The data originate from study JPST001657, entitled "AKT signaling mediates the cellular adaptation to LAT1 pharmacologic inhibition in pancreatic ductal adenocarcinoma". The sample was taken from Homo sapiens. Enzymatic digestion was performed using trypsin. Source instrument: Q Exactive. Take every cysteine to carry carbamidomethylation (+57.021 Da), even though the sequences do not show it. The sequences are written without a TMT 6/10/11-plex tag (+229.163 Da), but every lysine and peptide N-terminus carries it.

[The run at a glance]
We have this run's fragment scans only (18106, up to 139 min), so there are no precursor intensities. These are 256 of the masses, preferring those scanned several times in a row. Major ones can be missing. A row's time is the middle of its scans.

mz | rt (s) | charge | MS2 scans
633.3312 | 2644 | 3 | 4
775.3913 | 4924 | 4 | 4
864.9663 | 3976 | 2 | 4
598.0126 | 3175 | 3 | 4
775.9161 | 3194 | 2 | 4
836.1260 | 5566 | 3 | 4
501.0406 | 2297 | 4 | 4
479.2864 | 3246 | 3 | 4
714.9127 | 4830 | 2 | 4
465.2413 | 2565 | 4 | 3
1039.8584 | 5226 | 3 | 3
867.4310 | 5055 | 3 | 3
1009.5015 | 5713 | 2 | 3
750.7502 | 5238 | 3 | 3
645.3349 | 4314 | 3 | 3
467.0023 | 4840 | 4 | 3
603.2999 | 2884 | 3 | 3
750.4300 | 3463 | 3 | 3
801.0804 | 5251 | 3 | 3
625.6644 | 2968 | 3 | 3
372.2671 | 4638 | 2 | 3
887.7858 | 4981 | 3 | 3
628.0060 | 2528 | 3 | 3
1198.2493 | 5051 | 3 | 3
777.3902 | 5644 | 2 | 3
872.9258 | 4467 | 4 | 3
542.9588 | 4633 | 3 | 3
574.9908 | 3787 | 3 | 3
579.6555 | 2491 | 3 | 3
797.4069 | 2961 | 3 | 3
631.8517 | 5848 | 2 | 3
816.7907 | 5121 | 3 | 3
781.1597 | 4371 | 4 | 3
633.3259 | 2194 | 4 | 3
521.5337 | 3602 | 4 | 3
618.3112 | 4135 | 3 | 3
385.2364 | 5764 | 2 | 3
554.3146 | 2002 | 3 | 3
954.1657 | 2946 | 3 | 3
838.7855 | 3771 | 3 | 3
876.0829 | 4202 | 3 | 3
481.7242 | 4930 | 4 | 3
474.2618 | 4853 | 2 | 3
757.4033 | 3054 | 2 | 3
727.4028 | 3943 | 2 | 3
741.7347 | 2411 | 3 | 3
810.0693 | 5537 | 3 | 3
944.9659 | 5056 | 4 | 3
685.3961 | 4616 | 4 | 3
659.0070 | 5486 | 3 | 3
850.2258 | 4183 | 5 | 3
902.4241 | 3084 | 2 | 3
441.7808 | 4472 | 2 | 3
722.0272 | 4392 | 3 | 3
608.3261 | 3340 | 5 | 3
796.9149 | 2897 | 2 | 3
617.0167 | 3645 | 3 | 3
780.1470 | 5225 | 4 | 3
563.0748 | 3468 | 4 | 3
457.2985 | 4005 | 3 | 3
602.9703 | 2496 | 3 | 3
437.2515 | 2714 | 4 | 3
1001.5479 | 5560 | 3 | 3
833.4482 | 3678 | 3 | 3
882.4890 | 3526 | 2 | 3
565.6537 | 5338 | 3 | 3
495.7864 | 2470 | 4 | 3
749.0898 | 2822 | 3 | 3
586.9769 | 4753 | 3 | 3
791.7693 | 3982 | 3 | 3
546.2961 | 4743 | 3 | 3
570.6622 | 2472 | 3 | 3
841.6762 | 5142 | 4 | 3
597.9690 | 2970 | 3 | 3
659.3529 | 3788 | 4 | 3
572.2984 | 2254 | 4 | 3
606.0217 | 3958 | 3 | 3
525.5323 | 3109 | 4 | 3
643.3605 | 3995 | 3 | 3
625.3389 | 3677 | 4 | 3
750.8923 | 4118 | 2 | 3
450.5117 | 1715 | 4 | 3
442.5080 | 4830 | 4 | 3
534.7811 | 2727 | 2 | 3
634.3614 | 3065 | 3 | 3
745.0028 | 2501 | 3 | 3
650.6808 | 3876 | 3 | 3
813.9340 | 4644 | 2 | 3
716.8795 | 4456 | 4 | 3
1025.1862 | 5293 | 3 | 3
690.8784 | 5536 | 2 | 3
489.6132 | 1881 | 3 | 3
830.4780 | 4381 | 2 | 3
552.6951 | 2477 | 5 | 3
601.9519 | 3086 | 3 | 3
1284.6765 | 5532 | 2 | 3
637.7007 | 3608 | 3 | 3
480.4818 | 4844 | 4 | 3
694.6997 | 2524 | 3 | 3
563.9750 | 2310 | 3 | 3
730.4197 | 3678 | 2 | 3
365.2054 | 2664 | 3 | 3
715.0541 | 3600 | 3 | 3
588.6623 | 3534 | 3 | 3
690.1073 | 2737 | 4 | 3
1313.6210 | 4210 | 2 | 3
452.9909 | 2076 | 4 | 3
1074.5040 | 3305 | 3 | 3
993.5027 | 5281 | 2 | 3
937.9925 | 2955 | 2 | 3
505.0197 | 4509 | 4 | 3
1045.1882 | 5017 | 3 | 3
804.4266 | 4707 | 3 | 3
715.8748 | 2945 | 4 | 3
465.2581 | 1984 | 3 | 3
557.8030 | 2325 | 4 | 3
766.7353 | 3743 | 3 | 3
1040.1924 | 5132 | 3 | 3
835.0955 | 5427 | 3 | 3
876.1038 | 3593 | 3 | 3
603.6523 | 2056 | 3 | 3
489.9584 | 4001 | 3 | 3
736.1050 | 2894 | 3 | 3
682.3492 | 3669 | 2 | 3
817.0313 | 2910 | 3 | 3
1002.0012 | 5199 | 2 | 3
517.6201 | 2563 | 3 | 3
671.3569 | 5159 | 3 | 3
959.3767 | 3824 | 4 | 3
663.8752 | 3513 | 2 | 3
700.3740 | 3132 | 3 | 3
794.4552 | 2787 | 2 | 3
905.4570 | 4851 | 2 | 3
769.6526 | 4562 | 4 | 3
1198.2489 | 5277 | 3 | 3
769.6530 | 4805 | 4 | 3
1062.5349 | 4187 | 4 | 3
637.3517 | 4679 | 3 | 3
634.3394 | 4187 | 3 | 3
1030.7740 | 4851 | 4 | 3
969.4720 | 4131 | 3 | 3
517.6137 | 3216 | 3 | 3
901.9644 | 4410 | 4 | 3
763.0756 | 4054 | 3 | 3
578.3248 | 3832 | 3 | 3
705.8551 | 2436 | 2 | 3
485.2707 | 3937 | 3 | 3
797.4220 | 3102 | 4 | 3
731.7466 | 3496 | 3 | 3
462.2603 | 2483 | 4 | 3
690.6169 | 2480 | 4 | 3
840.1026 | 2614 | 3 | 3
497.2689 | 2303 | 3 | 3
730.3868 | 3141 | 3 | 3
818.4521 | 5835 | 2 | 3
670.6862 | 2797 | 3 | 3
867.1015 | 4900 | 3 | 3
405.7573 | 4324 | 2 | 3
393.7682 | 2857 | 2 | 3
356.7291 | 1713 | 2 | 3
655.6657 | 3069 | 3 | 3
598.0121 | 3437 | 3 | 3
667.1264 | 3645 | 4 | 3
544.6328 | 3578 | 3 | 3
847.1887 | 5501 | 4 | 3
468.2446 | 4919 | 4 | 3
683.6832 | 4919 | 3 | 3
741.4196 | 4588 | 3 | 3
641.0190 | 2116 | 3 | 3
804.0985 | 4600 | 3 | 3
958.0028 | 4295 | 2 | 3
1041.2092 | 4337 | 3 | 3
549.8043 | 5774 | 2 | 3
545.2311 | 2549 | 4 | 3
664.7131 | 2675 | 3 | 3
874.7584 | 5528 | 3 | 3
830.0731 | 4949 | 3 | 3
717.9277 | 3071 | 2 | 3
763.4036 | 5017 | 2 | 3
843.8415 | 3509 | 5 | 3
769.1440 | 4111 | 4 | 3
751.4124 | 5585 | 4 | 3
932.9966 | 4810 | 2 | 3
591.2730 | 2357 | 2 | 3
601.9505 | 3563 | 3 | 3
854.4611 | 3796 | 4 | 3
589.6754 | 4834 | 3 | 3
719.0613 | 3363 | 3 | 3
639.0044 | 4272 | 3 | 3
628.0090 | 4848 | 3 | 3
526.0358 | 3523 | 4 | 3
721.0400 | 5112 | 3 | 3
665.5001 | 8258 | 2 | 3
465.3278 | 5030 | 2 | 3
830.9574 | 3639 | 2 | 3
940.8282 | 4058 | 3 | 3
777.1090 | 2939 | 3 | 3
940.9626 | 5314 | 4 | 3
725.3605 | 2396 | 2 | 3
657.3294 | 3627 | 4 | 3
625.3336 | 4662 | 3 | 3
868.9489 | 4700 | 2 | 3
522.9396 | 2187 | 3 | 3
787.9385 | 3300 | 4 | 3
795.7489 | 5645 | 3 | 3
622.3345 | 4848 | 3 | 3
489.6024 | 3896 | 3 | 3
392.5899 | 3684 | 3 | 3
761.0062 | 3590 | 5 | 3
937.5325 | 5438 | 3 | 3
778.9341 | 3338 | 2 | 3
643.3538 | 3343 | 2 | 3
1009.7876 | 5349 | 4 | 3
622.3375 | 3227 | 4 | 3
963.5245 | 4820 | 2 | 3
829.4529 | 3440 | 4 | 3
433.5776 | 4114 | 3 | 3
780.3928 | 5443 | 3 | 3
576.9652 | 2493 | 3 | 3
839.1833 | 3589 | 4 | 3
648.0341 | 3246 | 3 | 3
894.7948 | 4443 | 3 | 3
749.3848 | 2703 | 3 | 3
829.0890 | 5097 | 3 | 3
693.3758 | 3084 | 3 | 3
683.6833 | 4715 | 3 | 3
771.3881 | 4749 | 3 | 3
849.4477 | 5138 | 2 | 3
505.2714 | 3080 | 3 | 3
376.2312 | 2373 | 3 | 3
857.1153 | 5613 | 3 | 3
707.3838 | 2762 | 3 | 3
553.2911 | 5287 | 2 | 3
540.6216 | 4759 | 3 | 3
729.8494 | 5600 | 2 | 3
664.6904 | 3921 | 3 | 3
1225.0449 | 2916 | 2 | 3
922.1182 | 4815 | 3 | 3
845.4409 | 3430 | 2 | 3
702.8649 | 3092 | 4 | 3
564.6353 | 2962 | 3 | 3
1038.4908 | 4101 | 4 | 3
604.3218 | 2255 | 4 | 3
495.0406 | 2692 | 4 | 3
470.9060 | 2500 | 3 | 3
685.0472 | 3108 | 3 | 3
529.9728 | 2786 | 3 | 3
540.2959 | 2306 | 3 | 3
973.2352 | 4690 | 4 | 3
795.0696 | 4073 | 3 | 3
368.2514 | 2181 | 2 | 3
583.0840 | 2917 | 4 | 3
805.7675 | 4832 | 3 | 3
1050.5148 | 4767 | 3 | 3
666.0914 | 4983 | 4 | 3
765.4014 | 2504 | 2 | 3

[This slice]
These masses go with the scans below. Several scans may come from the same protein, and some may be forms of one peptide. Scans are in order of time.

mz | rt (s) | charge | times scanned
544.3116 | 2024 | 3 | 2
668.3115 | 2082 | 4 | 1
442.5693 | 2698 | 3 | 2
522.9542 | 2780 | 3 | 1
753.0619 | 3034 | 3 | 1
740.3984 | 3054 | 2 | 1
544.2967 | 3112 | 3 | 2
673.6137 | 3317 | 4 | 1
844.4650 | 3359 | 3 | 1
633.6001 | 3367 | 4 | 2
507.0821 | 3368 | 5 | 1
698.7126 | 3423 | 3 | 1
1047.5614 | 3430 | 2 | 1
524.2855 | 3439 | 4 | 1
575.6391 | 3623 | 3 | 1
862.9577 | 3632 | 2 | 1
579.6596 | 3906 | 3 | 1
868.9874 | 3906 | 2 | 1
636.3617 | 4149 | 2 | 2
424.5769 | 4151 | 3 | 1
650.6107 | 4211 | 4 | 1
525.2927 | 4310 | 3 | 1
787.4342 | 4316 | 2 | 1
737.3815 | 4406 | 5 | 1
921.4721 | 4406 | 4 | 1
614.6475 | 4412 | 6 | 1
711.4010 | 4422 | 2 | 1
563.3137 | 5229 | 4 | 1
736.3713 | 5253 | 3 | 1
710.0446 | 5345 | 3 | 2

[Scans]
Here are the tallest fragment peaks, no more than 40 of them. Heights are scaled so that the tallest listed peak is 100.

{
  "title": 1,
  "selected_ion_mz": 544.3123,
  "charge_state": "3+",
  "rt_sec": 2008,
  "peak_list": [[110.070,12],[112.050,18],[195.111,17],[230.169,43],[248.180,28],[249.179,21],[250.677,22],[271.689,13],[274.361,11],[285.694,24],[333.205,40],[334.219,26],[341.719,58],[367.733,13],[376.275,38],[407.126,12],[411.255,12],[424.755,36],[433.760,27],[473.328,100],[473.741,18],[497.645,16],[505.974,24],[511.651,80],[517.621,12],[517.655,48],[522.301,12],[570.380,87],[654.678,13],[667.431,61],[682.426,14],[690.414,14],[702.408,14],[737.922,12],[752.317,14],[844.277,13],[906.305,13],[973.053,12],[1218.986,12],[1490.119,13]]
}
Assignments:
mz,ion
376.275,y1
473.328,y2
570.380,y3
285.694,y3^2
667.431,y4
334.219,y4^2
271.689,b2^2
682.426,b4-98
341.719,b4-98^2
433.760,b6-98^2
473.741,b6-18^2
511.651,precursor-98^3
195.111,int PP
230.169,tag ion
Interpretation: RRAS(ph)PSPPPK
P(correct): 98%

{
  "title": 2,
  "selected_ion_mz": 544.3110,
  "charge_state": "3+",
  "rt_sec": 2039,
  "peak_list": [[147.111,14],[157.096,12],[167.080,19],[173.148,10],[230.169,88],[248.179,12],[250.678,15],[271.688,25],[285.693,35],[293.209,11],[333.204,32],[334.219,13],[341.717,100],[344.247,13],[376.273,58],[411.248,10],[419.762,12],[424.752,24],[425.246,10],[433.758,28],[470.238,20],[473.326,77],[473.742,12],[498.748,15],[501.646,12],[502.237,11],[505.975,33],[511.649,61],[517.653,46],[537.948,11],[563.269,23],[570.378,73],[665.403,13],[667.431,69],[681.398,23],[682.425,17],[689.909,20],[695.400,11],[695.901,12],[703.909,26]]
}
Same precursor as scan 1. The peaks in common include scan 1's b2^2, y1, y2, y3, y3^2, y4 and y4^2.
Assignments:
mz,ion
376.273,y1
473.326,y2
570.378,y3
285.693,y3^2
667.431,y4
334.219,y4^2
271.688,b2^2
682.425,b4-98
341.717,b4-98^2
433.758,b6-98^2
473.742,b6-18^2
511.649,precursor-98^3
230.169,tag ion
Interpretation: RRAS(ph)PSPPPK
P(correct): 98%

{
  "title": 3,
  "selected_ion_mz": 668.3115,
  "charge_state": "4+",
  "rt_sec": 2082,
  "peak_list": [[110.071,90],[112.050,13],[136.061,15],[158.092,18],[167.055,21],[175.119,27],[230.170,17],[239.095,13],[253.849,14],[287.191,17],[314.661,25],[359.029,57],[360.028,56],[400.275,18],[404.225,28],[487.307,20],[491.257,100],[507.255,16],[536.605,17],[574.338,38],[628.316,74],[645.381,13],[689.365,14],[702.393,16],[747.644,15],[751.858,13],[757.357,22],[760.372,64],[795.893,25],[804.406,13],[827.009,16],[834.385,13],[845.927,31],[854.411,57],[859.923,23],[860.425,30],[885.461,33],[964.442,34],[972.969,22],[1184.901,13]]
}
Assignments:
mz,ion
175.119,y1
404.225,y4
491.257,y5
628.316,y6
314.661,y6^2
757.357,y7
854.411,y8
287.191,b1
400.275,b2
487.307,b3
574.338,b4
645.381,b5
702.393,b6
158.092,y1-17
885.461,b9-98
760.372,b14-98^2
795.893,b15-98^2
859.923,b16-98^2
972.969,b18-98^2
110.071,immonium H
230.170,tag ion
860.425,b16-98^2 M+1
Interpretation: GLSSAGGGS(ph)PHREDAQPEHSASAR
P(correct): 99%

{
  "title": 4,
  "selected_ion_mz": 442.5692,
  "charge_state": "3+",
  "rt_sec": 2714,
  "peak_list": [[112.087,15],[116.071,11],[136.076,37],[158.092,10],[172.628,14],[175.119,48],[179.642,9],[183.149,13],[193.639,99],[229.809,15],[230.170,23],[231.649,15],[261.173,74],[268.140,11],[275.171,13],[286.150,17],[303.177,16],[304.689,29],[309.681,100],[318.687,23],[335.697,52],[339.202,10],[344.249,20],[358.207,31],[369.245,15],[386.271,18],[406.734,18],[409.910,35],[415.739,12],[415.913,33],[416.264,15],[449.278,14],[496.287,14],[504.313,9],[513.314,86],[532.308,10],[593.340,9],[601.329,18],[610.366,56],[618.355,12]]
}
Assignments:
mz,ion
175.119,y1
303.177,y2
416.264,y3
513.314,y4
610.366,y5
386.271,b1
193.639,b1^2
275.171,b2^2
158.092,y1-17
286.150,y2-17
496.287,y4-17
593.340,y5-17
532.308,b2-17
618.355,b3-98
309.681,b3-98^2
358.207,b4-98^2
406.734,b5-98^2
409.910,precursor-98^3
339.202,int PIQ
112.087,immonium R-17
136.076,immonium Y
230.170,tag ion
Interpretation: RYS(ph)PPIQR
P(correct): 99%

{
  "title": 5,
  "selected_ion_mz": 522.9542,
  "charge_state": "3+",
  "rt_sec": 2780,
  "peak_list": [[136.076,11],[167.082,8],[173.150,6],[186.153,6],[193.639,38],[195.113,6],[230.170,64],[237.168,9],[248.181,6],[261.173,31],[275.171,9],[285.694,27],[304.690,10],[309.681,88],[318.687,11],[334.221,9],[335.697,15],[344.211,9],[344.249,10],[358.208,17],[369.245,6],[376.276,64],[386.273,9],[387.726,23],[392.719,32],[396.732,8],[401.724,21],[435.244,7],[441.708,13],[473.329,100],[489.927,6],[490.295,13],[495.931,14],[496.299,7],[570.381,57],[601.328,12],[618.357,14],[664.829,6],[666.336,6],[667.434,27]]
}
Assignments:
mz,ion
376.276,y1
473.329,y2
237.168,y2^2
570.381,y3
285.694,y3^2
667.434,y4
334.221,y4^2
386.273,b1
193.639,b1^2
275.171,b2^2
618.357,b3-98
309.681,b3-98^2
358.208,b4-98^2
401.724,b5-98^2
441.708,b5-18^2
490.295,precursor-98^3
195.113,int PP
136.076,immonium Y
230.170,tag ion
Interpretation: RYS(ph)PSPPPK
P(correct): 98%

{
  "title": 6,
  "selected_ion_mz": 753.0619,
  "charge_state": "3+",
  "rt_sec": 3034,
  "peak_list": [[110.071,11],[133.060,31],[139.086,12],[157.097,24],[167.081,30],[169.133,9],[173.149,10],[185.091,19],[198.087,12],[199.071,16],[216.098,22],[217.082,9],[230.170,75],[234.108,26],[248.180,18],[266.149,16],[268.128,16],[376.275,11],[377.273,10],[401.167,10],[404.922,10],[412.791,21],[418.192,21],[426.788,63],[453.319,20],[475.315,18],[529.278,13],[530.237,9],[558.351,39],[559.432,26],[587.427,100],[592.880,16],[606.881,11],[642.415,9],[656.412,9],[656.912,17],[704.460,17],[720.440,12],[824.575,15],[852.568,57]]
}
Assignments:
mz,ion
133.060,y1
234.108,y2
418.192,y4
587.427,b1
852.568,b4
426.788,b4^2
475.315,b5^2
216.098,y2-18
217.082,y2-17
401.167,y4-17
558.351,b7-98^2
606.881,b8-98^2
656.412,b9-98^2
720.440,b10-98^2
559.432,a1
824.575,a4
157.097,int SP-28
167.081,int SP-18
185.091,int SP
266.149,int PPA
230.170,tag ion
Interpretation: KPPAPPS(ph)PVQSQSPSTN
P(correct): 85%

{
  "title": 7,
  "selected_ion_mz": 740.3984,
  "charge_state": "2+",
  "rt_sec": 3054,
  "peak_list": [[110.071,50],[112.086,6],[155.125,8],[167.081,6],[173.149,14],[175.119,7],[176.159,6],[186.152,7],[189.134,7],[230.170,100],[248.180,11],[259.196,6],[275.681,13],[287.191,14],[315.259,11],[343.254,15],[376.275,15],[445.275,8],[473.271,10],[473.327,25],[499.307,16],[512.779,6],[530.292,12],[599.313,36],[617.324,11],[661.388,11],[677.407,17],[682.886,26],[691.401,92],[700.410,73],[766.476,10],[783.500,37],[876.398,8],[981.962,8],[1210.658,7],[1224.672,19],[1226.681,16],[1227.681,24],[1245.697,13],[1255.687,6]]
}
Assignments:
mz,ion
376.275,y1
473.327,y2
783.500,y5
287.191,b1
473.271,b2
530.292,b3
766.476,y5-17
599.313,b4-98
259.196,a1
445.275,a2
691.401,precursor-98^2
112.086,immonium R-17
230.170,tag ion
Interpretation: GWGS(ph)PGRPK
P(correct): 99%

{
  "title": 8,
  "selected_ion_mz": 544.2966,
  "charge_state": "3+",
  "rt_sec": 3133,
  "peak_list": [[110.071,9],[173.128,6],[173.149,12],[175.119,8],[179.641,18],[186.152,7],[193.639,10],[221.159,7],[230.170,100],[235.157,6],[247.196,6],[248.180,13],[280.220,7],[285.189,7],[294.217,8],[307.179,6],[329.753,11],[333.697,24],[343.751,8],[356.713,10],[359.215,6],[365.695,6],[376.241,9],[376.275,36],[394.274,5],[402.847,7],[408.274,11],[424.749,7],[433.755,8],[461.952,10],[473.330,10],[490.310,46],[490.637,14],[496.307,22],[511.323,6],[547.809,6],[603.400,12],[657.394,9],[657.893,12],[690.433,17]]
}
Assignments:
mz,ion
376.275,y1
603.400,y3
690.433,y4
193.639,b1^2
365.695,b4-98^2
230.170,tag ion
Interpretation: RM(ox)QS(ph)LSLNK
P(correct): 99%

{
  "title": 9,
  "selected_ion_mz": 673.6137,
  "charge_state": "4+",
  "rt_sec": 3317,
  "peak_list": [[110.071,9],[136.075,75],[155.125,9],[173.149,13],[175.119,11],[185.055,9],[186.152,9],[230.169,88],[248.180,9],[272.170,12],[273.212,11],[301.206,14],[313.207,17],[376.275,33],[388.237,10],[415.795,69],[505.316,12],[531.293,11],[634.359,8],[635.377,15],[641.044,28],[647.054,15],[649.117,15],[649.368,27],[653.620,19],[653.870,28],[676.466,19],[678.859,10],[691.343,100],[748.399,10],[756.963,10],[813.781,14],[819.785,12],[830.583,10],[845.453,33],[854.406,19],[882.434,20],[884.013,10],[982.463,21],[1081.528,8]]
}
Assignments:
mz,ion
376.275,y1
830.583,y3
415.795,y3^2
301.206,b1
388.237,b2
691.343,b5
854.406,b6
982.463,b7
1081.528,b8
756.963,y9-98^2
882.434,b14-98^2
273.212,a1
649.117,precursor-98^4
136.075,immonium Y
230.169,tag ion
649.368,precursor-98^4 M+1
Interpretation: ASTSDYQVISDRQT(ph)PKK
P(correct): 80%
Other possibilities: ASTSDYQVIS(ph)DRQTPKK 20%

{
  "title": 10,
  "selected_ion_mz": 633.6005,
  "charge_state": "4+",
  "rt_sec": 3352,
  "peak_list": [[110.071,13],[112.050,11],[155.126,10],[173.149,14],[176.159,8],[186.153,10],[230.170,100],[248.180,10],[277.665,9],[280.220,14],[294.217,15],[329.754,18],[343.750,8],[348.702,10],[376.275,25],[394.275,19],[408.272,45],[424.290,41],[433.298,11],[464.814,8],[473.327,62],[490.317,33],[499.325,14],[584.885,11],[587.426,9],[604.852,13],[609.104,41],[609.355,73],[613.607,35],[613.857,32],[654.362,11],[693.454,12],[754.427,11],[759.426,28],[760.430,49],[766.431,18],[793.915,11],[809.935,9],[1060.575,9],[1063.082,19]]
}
Assignments:
mz,ion
376.275,y1
433.298,y2
490.317,y3
424.290,y4^2
654.362,y8^2
587.426,b1
294.217,b1^2
343.750,b2^2
408.272,b3^2
464.814,b4^2
809.935,y11-98^2
499.325,b5-98^2
793.915,b10-98^2
609.104,precursor-98^4
230.170,tag ion
609.355,precursor-98^4 M+1
Interpretation: KVELS(ph)ESEEDKGGK
P(correct): 98%

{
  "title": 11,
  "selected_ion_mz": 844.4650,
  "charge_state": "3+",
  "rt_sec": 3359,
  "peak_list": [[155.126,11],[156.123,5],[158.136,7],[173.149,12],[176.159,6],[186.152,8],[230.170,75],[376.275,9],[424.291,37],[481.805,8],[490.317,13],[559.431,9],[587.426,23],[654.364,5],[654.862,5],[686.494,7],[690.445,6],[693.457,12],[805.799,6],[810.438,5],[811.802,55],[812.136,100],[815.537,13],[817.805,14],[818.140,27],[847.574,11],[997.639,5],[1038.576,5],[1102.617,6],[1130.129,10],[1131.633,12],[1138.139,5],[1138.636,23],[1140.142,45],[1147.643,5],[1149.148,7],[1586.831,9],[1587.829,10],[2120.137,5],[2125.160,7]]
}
The same neutral mass as scan 10, at another charge and at about the same time. Recurring here: scan 10's b1, y1, y3, y4^2 and y8^2.
Assignments:
mz,ion
376.275,y1
490.317,y3
847.574,y4
424.291,y4^2
481.805,y5^2
654.364,y8^2
587.426,b1
686.494,b2
815.537,b3
997.639,b5-98
1586.831,b10-98
559.431,a1
811.802,precursor-98^3
230.170,tag ion
654.862,y8^2 M+1
812.136,precursor-98^3 M+1
1587.829,b10-98 M+1
Interpretation: KVELS(ph)ESEEDKGGK
P(correct): 85%
Other possibilities: KVELSES(ph)EEDKGGK 10%

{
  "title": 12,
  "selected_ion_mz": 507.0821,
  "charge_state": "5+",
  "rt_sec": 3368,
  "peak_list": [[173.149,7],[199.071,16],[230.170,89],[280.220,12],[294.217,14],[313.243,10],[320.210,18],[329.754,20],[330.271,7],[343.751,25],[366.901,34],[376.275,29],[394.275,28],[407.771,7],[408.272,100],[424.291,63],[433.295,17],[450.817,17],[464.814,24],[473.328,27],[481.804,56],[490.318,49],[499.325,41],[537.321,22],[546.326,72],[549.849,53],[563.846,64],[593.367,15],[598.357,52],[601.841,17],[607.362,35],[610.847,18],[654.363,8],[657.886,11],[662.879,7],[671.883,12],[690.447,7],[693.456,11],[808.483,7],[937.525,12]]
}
Same neutral mass as scan 11, in a different charge state and at about the same time. Shared peaks include scan 11's y1, y3, y4^2, y5^2 and y8^2.
Assignments:
mz,ion
376.275,y1
433.295,y2
490.318,y3
424.291,y4^2
481.804,y5^2
546.326,y6^2
610.847,y7^2
654.363,y8^2
294.217,b1^2
343.751,b2^2
408.272,b3^2
464.814,b4^2
537.321,y6-18^2
601.841,y7-18^2
499.325,b5-98^2
563.846,b6-98^2
607.362,b7-98^2
671.883,b8-98^2
230.170,tag ion
Interpretation: KVELS(ph)ESEEDKGGK
P(correct): 99%

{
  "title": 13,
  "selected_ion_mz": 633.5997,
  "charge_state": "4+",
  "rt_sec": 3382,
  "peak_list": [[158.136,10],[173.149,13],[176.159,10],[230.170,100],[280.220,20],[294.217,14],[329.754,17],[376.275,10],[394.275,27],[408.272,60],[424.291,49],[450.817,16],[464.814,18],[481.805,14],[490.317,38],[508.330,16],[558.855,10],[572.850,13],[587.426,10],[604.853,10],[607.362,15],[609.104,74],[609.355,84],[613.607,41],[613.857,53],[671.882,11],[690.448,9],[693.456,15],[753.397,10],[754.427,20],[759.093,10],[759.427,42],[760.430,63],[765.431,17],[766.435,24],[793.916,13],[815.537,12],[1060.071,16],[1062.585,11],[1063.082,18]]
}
The same precursor as scan 10. A modification may sit on another residue here, which would move the fragments between the two sites. Shared peaks include scan 10's b1, b1^2, b3^2, b4^2, y1, y3 and y4^2.
Assignments:
mz,ion
376.275,y1
490.317,y3
424.291,y4^2
481.805,y5^2
587.426,b1
294.217,b1^2
815.537,b3
408.272,b3^2
464.814,b4^2
508.330,b5^2
572.850,b6^2
753.397,y10-98^2
607.362,b7-98^2
671.882,b8-98^2
793.916,b10-98^2
609.104,precursor-98^4
230.170,tag ion
609.355,precursor-98^4 M+1
Interpretation: KVELSES(ph)EEDKGGK
P(correct): 99%

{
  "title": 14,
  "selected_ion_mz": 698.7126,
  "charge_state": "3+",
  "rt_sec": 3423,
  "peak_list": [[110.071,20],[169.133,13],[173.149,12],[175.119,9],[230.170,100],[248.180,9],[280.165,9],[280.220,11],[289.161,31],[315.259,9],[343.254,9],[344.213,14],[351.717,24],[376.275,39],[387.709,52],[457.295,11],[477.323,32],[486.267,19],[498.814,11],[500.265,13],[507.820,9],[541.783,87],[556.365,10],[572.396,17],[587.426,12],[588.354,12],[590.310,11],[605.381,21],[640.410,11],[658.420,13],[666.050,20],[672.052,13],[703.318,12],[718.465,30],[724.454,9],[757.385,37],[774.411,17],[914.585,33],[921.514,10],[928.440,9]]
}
Assignments:
mz,ion
376.275,y1
477.323,y2
605.381,y3
718.465,y4
914.585,y6
343.254,b1
774.411,b4
387.709,b4^2
500.265,b6^2
588.354,y3-17
757.385,b4-17
541.783,b7-98^2
590.310,b8-98^2
315.259,a1
666.050,precursor-98^3
230.170,tag ion
Interpretation: ICRDPQT(ph)PVLQTK
P(correct): 99%

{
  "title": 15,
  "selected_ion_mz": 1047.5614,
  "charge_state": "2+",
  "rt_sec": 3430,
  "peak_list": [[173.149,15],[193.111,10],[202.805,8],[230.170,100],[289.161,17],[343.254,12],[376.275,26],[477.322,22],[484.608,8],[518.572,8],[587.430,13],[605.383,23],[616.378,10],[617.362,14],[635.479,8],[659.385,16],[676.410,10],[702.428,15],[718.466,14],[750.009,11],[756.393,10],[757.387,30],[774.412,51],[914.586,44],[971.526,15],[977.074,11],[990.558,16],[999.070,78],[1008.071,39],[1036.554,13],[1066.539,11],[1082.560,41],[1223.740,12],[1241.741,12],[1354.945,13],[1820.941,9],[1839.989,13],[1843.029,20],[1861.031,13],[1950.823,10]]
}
Same neutral mass as scan 14, at another charge and at about the same time. Recurring here: that scan's b1, b4, y1, y2, y3, y4 and y6.
Assignments:
mz,ion
376.275,y1
477.322,y2
605.383,y3
718.466,y4
914.586,y6
343.254,b1
659.385,b3
774.412,b4
757.387,b4-17
1082.560,b7-98
230.170,tag ion
Interpretation: ICRDPQT(ph)PVLQTK
P(correct): 99%

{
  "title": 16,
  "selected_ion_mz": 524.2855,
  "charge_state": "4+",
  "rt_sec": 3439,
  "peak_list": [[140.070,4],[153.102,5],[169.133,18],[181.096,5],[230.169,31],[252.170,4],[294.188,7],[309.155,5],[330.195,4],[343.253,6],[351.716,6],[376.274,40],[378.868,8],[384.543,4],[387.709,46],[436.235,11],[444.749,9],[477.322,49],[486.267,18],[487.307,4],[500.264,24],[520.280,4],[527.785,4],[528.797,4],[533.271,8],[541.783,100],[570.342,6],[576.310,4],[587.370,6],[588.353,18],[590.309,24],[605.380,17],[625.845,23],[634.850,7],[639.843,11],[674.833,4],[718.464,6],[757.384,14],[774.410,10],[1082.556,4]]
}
The same neutral mass as scan 14, in a different charge state and at about the same time. The peaks in common include scan 14's b1, b4, b4^2, b6^2, y1, y2, y3 and y4.
Assignments:
mz,ion
376.274,y1
477.322,y2
605.380,y3
718.464,y4
343.253,b1
330.195,b3^2
774.410,b4
387.709,b4^2
436.235,b5^2
500.264,b6^2
587.370,y3-18
588.353,y3-17
294.188,y3-18^2
757.384,b4-17
1082.556,b7-98
541.783,b7-98^2
590.309,b8-98^2
639.843,b9-98^2
230.169,tag ion
Interpretation: ICRDPQT(ph)PVLQTK
P(correct): 99%

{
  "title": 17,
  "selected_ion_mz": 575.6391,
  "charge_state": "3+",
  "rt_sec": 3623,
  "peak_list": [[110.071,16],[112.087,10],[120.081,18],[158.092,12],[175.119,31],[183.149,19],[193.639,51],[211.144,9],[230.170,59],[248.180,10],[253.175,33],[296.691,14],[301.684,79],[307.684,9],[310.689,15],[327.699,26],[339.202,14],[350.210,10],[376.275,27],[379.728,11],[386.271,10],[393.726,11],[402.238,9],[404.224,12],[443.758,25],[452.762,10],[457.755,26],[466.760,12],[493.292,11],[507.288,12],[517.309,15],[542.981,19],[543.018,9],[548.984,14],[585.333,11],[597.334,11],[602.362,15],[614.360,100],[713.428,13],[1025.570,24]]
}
Assignments:
mz,ion
175.119,y1
404.224,y3
517.309,y4
614.360,y5
307.684,y5^2
713.428,y6
1025.570,y9
386.271,b1
193.639,b1^2
158.092,y1-17
597.334,y5-17
602.362,b3-98
301.684,b3-98^2
350.210,b4-98^2
393.726,b5-98^2
457.755,b6-98^2
507.288,b7-98^2
542.981,precursor-98^3
183.149,int PI-28
211.144,int PI
339.202,int PIQ
112.087,immonium R-17
120.081,immonium F
230.170,tag ion
Interpretation: RFS(ph)PSQVPIQTR
P(correct): 99%

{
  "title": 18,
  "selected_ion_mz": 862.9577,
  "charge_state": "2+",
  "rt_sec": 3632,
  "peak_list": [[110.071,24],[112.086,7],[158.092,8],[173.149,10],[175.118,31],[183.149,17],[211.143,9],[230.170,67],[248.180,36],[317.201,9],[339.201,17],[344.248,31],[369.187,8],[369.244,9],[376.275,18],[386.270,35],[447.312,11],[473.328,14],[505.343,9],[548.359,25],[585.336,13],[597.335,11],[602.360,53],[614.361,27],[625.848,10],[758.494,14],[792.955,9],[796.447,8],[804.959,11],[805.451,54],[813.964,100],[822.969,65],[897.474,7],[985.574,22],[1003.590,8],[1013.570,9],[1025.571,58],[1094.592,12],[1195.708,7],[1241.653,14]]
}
The same neutral mass as scan 17, at another charge and at about the same time. Shared peaks include scan 17's b1, y1, y5 and y9.
Assignments:
mz,ion
175.118,y1
614.361,y5
1025.571,y9
386.270,b1
158.092,y1-17
597.335,y5-17
1094.592,y10-98
1241.653,y11-98
602.360,b3-98
1013.570,b7-98
505.343,a2
813.964,precursor-98^2
183.149,int PI-28
211.143,int PI
339.201,int PIQ
112.086,immonium R-17
230.170,tag ion
Interpretation: RFS(ph)PSQVPIQTR
P(correct): 90%

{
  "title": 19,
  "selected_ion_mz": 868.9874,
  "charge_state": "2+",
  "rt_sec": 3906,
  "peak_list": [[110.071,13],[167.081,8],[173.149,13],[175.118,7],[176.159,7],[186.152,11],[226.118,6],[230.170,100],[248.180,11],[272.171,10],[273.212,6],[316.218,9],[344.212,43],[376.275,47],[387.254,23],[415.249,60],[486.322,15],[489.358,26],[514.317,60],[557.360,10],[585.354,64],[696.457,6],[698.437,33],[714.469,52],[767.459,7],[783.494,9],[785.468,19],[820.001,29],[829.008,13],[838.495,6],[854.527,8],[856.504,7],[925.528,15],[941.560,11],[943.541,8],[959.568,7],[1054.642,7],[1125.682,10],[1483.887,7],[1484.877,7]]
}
Assignments:
mz,ion
376.275,y1
489.358,y2
714.469,y4
344.212,b1
415.249,b2
514.317,b3
585.354,b4
698.437,b5
785.468,b6
856.504,b7
696.457,y4-18
783.494,y5-98
854.527,y6-98
941.560,y7-98
1054.642,y8-98
1125.682,y9-98
767.459,b6-18
838.495,b7-18
925.528,b8-98
316.218,a1
387.254,a2
486.322,a3
557.360,a4
820.001,precursor-98^2
226.118,int PQ
230.170,tag ion
Interpretation: NAVALSAS(ph)PQLK
P(correct): 99%

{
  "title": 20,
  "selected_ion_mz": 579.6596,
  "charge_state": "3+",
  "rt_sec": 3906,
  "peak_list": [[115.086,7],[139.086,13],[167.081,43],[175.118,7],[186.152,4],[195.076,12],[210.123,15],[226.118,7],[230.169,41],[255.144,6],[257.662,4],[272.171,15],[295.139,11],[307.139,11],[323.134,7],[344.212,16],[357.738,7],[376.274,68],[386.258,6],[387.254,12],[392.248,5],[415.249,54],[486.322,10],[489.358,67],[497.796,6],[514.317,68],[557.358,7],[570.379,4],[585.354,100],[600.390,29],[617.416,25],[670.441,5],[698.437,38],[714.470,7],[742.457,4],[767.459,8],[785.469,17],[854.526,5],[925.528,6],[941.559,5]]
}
Same neutral mass as scan 19, at another charge and at about the same time. The peaks in common include that scan's b2, b3, b4, b5, b6, y1, y2 and y4.
Assignments:
mz,ion
376.274,y1
489.358,y2
617.416,y3
714.470,y4
357.738,y4^2
344.212,b1
415.249,b2
514.317,b3
585.354,b4
698.437,b5
785.469,b6
600.390,y3-17
392.248,y5-98^2
854.526,y6-98
941.559,y7-98
767.459,b6-18
925.528,b8-98
387.254,a2
486.322,a3
557.358,a4
670.441,a5
226.118,int PQ
230.169,tag ion
Interpretation: NAVALSAS(ph)PQLK
P(correct): 99%

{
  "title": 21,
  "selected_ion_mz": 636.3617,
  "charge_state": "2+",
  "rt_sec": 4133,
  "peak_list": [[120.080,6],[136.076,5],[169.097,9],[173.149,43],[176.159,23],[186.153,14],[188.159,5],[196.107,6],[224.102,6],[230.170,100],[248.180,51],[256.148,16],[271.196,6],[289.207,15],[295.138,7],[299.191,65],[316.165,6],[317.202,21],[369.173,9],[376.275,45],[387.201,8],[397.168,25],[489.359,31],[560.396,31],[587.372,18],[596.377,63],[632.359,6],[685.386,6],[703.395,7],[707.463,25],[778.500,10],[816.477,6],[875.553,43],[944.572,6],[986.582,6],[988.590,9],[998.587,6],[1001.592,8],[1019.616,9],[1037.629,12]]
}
Assignments:
mz,ion
376.275,y1
489.359,y2
560.396,y3
707.463,y4
778.500,y5
875.553,y6
397.168,b1
685.386,b5-98
369.173,a1
587.372,precursor-98^2
316.165,int PAF
387.201,int PAFA
120.080,immonium F
230.170,tag ion
Interpretation: S(ph)PAFALK
P(correct): 99%

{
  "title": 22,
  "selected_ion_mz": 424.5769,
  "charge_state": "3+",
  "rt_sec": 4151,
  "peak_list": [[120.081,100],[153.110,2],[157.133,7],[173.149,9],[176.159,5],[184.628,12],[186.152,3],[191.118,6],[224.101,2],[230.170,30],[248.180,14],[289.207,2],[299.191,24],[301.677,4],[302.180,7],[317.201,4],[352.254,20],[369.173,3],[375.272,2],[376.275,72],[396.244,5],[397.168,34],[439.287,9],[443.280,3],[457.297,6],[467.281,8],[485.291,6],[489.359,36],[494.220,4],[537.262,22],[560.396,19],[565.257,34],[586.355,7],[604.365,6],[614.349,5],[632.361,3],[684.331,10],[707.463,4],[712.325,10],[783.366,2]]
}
Same neutral mass as scan 21, in a different charge state and at about the same time. The peaks in common include scan 21's b1, y1, y2, y3 and y4.
Assignments:
mz,ion
376.275,y1
489.359,y2
560.396,y3
707.463,y4
397.168,b1
494.220,b2
565.257,b3
712.325,b4
783.366,b5
396.244,b2-98
467.281,b3-98
614.349,b4-98
369.173,a1
537.262,a3
684.331,a4
120.081,immonium F
230.170,tag ion
Interpretation: S(ph)PAFALK
P(correct): 99%

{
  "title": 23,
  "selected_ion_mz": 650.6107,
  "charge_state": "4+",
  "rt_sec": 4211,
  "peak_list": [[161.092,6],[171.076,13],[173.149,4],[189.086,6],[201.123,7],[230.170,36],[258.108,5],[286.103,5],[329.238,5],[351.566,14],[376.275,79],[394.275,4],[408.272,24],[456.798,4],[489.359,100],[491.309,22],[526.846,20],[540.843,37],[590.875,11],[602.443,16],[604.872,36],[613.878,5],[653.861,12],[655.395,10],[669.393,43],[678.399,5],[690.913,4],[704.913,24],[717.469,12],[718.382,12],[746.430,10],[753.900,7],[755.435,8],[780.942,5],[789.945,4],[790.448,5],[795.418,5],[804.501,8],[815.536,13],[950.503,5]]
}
Assignments:
mz,ion
376.275,y1
489.359,y2
602.443,y3
717.469,y4
804.501,y5
329.238,b1
815.536,b3
408.272,b3^2
456.798,b4^2
653.861,b7^2
718.382,b8^2
753.900,b9^2
491.309,b5-98^2
540.843,b6-98^2
604.872,b7-98^2
669.393,b8-98^2
704.913,b9-98^2
755.435,b10-98^2
795.418,b10-18^2
950.503,b14-98^2
161.092,int TS-28
171.076,int TS-18
189.086,int TS
258.108,int QE
230.170,tag ion
Interpretation: VKEPS(ph)VQEATSTSDILK
P(correct): 99%

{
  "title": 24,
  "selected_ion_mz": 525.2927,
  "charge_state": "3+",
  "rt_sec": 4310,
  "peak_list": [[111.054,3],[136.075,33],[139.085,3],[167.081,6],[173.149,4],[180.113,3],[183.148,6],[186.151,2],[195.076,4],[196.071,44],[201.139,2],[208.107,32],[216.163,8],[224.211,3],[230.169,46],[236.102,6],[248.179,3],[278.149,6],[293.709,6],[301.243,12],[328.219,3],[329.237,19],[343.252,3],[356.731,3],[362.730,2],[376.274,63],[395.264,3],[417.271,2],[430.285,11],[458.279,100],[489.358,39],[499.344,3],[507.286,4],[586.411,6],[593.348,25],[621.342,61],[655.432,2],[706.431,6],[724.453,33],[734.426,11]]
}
Assignments:
mz,ion
376.274,y1
489.358,y2
586.411,y3
293.709,y3^2
329.237,b1
458.279,b2
621.342,b3
734.426,b4
655.432,y4-98
328.219,y4-98^2
301.243,a1
430.285,a2
593.348,a3
706.431,a4
136.075,immonium Y
230.169,tag ion
Interpretation: VEYISS(ph)PLK
P(correct): 90%
Other possibilities: VEYIS(ph)SPLK 5%

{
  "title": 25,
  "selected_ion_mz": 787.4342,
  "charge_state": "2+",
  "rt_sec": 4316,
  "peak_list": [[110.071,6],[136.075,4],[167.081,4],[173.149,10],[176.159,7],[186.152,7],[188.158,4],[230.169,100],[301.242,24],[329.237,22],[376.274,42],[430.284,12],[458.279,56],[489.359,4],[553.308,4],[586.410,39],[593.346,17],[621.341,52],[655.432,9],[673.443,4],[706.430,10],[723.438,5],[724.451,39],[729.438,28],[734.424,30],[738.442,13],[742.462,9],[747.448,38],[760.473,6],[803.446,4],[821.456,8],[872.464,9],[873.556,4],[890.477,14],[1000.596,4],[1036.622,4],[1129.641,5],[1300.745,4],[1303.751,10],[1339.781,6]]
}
The same neutral mass as scan 24, at another charge and at about the same time. The peaks in common include scan 24's b1, b2, b3, b4, y1, y2 and y3.
Assignments:
mz,ion
376.274,y1
489.359,y2
586.410,y3
329.237,b1
458.279,b2
621.341,b3
734.424,b4
821.456,b5
655.432,y4-98
742.462,y5-98
803.446,b5-18
890.477,b6-98
301.242,a1
430.284,a2
593.346,a3
706.430,a4
738.442,precursor-98^2
136.075,immonium Y
230.169,tag ion
Interpretation: VEYISS(ph)PLK
P(correct): 90%
Other possibilities: VEYIS(ph)SPLK 10%

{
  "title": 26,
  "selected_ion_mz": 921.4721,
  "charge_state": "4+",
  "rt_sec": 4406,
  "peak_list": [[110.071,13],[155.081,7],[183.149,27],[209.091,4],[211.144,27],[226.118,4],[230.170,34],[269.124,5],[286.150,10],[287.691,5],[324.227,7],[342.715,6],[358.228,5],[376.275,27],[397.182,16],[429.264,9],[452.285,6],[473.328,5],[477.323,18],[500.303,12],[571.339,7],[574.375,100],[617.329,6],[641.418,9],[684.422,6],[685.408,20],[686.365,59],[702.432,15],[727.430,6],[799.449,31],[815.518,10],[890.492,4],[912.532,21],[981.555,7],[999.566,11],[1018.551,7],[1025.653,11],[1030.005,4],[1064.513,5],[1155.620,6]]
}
Assignments:
mz,ion
376.275,y1
477.323,y2
574.375,y3
287.691,y3^2
702.432,y4
815.518,y5
1025.653,y7
358.228,b2
429.264,b3
500.303,b4
571.339,b5
686.365,b6
799.449,b7
912.532,b8
999.566,b9
684.422,y4-18
685.408,y4-17
342.715,y4-18^2
981.555,b9-18
1155.620,b11-98
155.081,int PG
183.149,int PL-28
211.144,int PL
226.118,int QP
269.124,int PGGG
324.227,int PLL
397.182,int PGGGQ
452.285,int QPLL
110.071,immonium H
230.170,tag ion
Interpretation: GAAAADLLSSS(ph)PESQHGGTQSPGGGQPLLQPTK
P(correct): 50%
Other possibilities: GAAAADLLSSSPESQHGGTQS(ph)PGGGQPLLQPTK 25%; GAAAADLLSS(ph)SPESQHGGTQSPGGGQPLLQPTK 5%; GAAAADLLSSSPES(ph)QHGGTQSPGGGQPLLQPTK 5%

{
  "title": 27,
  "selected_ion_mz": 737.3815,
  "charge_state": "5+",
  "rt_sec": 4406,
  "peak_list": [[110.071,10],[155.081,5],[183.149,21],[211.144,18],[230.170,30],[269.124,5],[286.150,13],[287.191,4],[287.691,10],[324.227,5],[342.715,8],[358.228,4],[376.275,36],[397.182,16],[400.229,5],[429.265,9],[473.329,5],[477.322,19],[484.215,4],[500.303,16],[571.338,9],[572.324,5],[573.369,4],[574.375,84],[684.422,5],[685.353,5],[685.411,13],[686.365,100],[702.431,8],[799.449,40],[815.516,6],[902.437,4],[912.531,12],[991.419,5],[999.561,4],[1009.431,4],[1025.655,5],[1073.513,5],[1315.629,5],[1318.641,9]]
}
Assignments:
mz,ion
376.275,y1
477.322,y2
574.375,y3
287.691,y3^2
702.431,y4
815.516,y5
1025.655,y7
287.191,b1
358.228,b2
429.265,b3
500.303,b4
571.338,b5
686.365,b6
799.449,b7
912.531,b8
999.561,b9
684.422,y4-18
685.411,y4-17
342.715,y4-18^2
155.081,int PG
183.149,int PL-28
211.144,int PL
269.124,int PGGG
324.227,int PLL
397.182,int PGGGQ
110.071,immonium H
230.170,tag ion
Interpretation: GAAAADLLSSS(ph)PESQHGGTQSPGGGQPLLQPTK
P(correct): 40%
Other possibilities: GAAAADLLSSSPESQHGGTQS(ph)PGGGQPLLQPTK 25%; GAAAADLLSS(ph)SPESQHGGTQSPGGGQPLLQPTK 10%; GAAAADLLSSSPES(ph)QHGGTQSPGGGQPLLQPTK 5%

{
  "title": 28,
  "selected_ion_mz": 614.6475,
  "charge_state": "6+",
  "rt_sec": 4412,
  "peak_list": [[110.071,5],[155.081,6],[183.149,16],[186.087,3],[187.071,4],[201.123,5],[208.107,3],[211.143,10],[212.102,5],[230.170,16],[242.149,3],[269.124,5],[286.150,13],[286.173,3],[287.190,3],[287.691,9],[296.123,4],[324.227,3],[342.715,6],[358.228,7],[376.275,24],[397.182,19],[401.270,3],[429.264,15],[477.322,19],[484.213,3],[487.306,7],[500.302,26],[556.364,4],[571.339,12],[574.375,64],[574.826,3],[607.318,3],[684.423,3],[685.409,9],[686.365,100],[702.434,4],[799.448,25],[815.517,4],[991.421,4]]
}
Assignments:
mz,ion
376.275,y1
477.322,y2
574.375,y3
287.691,y3^2
702.434,y4
815.517,y5
287.190,b1
358.228,b2
429.264,b3
500.302,b4
571.339,b5
686.365,b6
799.448,b7
556.364,y3-18
684.423,y4-18
685.409,y4-17
342.715,y4-18^2
401.270,a3
155.081,int PG
183.149,int PL-28
186.087,int GQ
187.071,int AD
201.123,int LS
211.143,int PL
212.102,int PGG
242.149,int LQ
269.124,int PGGG
324.227,int PLL
397.182,int PGGGQ
110.071,immonium H
230.170,tag ion
Interpretation: GAAAADLLSSSPESQHGGTQS(ph)PGGGQPLLQPTK
P(correct): 30%
Other possibilities: GAAAADLLSSS(ph)PESQHGGTQSPGGGQPLLQPTK 30%; GAAAADLLS(ph)SSPESQHGGTQSPGGGQPLLQPTK 10%; GAAAADLLSS(ph)SPESQHGGTQSPGGGQPLLQPTK 5%

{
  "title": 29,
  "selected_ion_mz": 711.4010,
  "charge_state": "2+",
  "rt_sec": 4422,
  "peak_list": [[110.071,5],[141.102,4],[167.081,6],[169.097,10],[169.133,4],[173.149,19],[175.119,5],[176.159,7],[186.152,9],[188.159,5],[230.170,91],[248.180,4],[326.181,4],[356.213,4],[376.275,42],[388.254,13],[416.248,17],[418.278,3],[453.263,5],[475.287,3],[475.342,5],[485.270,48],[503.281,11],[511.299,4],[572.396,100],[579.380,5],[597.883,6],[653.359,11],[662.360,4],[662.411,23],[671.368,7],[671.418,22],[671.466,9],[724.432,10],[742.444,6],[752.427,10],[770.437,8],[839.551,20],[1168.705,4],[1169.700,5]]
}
Assignments:
mz,ion
376.275,y1
475.342,y2
572.396,y3
671.466,y4
839.551,y6
416.248,b1
485.270,b2-98
653.359,b4-98
752.427,b5-98
388.254,a1
662.411,precursor-98^2
141.102,int PA-28
169.097,int PA
230.170,tag ion
Interpretation: WS(ph)PAVPVK
P(correct): 99%

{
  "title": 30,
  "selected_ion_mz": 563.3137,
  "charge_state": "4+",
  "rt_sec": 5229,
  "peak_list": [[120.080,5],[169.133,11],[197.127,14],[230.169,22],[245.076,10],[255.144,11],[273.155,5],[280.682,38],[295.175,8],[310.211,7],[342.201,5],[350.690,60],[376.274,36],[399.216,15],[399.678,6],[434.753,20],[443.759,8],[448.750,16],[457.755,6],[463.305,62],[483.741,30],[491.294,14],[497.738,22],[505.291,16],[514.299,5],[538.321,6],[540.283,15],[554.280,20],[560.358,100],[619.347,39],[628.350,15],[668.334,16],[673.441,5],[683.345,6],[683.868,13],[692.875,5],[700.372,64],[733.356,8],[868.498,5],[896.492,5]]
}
Assignments:
mz,ion
376.274,y1
463.305,y2
560.358,y3
280.682,y3^2
673.441,y4
399.678,b4^2
497.738,b6^2
554.280,b7^2
668.334,b9^2
700.372,b4-98
350.690,b4-98^2
399.216,b5-98^2
896.492,b6-98
448.750,b6-98^2
505.291,b7-98^2
619.347,b9-98^2
683.868,b10-98^2
169.133,int PV-28
197.127,int PV
245.076,int DE
310.211,int PVI
342.201,int IID
538.321,int PVIID
230.169,tag ion
Interpretation: RCAT(ph)PVIIDEILPSK
P(correct): 99%

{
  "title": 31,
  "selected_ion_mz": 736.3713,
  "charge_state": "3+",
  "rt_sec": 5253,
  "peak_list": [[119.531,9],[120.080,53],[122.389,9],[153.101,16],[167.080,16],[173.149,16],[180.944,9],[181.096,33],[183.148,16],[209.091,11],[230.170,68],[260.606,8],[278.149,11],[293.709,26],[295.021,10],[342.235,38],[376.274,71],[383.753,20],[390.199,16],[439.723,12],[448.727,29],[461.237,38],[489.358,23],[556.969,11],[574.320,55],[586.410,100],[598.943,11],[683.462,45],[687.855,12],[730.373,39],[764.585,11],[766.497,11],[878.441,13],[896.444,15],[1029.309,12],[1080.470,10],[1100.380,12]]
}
Assignments:
mz,ion
376.274,y1
489.358,y2
586.410,y3
293.709,y3^2
683.462,y4
342.235,y4^2
390.199,b1
461.237,b2
574.320,b3
766.497,y5-98
383.753,y5-98^2
120.080,immonium F
230.170,tag ion
Interpretation: CALSS(ph)PSLAFT(ph)PPIK
P(correct): 80%
Other possibilities: CALS(ph)SPSLAFT(ph)PPIK 15%

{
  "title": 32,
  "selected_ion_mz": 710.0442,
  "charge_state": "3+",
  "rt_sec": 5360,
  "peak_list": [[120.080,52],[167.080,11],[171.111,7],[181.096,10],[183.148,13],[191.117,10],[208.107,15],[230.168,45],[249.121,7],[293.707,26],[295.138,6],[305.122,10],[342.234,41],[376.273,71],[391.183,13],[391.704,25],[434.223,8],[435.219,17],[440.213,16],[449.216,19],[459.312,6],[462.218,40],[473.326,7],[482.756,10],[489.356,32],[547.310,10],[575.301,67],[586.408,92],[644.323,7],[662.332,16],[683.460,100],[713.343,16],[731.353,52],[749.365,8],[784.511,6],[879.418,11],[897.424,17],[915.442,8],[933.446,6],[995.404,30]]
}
Assignments:
mz,ion
376.273,y1
489.356,y2
586.408,y3
293.707,y3^2
683.460,y4
342.234,y4^2
784.511,y5
249.121,int FT
120.080,immonium F
230.168,tag ion
Interpretation: CALSS(ph)PSLAFTPPIK as its M+1 isotope
P(correct): 50%
Other possibilities: CALSSPS(ph)LAFTPPIK as its M+1 isotope 10%

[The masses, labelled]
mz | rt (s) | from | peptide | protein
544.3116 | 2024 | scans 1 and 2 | RRAS(ph)PSPPPK | SRRM1
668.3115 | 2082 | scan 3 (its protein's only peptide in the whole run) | GLSSAGGGS(ph)PHREDAQPEHSASAR | BRF1 (rests on one peptide)
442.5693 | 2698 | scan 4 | RYS(ph)PPIQR | SRRM1
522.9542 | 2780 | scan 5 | RYS(ph)PSPPPK | SRRM1
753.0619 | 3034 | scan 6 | KPPAPPS(ph)PVQSQSPSTN | SRRM1
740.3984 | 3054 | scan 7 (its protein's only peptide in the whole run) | GWGS(ph)PGRPK | ZSWIM8 (rests on one peptide)
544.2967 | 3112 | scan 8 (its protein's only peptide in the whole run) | RM(ox)QS(ph)LSLNK | PDAP1 (rests on one peptide)
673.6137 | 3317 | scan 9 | ASTSDYQVISDRQT(ph)PKK (site uncertain) | NUP35
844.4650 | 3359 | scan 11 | KVELS(ph)ESEEDKGGK (site uncertain) | SRRM1
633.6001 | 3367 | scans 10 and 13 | KVELSES(ph)EEDKGGK | SRRM1
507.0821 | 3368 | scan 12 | KVELS(ph)ESEEDKGGK | SRRM1
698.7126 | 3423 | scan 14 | ICRDPQT(ph)PVLQTK | TPX2
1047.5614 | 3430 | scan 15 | ICRDPQT(ph)PVLQTK | TPX2
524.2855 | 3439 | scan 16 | ICRDPQT(ph)PVLQTK | TPX2
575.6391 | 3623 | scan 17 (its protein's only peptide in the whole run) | RFS(ph)PSQVPIQTR | CAMSAP2 (rests on one peptide)
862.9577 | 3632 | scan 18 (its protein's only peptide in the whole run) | RFS(ph)PSQVPIQTR | CAMSAP2 (rests on one peptide)
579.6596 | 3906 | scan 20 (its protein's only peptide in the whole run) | NAVALSAS(ph)PQLK | TOPBP1 (rests on one peptide)
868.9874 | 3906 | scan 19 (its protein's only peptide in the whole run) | NAVALSAS(ph)PQLK | TOPBP1 (rests on one peptide)
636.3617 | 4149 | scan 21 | S(ph)PAFALK | TPX2
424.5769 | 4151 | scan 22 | S(ph)PAFALK | TPX2
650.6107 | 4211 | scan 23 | VKEPS(ph)VQEATSTSDILK | SRRM1
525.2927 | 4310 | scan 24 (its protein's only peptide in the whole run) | VEYISS(ph)PLK (site uncertain) | ZNF174 (rests on one peptide)
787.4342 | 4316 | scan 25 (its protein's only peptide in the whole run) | VEYISS(ph)PLK (site uncertain) | ZNF174 (rests on one peptide)
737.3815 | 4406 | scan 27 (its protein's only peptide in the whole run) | GAAAADLLSSS(ph)PESQHGGTQSPGGGQPLLQPTK (site uncertain) | PTPN23 (rests on one peptide)
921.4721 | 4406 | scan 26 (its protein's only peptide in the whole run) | GAAAADLLSSS(ph)PESQHGGTQSPGGGQPLLQPTK (site uncertain) | PTPN23 (rests on one peptide)
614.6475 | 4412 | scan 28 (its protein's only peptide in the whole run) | GAAAADLLSSSPESQHGGTQS(ph)PGGGQPLLQPTK (only a guess) | PTPN23, if the peptide is right (rests on one peptide)
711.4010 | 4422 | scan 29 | WS(ph)PAVPVK | SRRM1
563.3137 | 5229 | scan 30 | RCAT(ph)PVIIDEILPSK | TPX2
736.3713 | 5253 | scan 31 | CALSS(ph)PSLAFT(ph)PPIK (site uncertain) | NUP35
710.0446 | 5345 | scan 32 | CALSS(ph)PSLAFTPPIK as its M+1 isotope (uncertain) | NUP35, if the peptide is right

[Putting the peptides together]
- Scans 1, 2, 4, 5, 6, 10, 11, 12, 13, 23 and 29: 7 peptides of Serine/arginine repetitive matrix protein 1 (SRRM1, Q8IYB3). These scans cover residues 230-246, 459-472, 595-611, 623-632 and 763-787 of its 904 residues.
- Scans 9 and 31: 2 peptides of Nucleoporin NUP35 (NUP35, Q8NFH5). These scans cover residues 255-269 and 295-311 of its 326 residues. Scan 32 may belong here too.
- Scans 14, 15, 16, 21, 22 and 30: 3 peptides of Targeting protein for Xklp2 (TPX2, Q9ULW0). These scans cover residues 144-158, 363-375 and 486-492 of its 747 residues.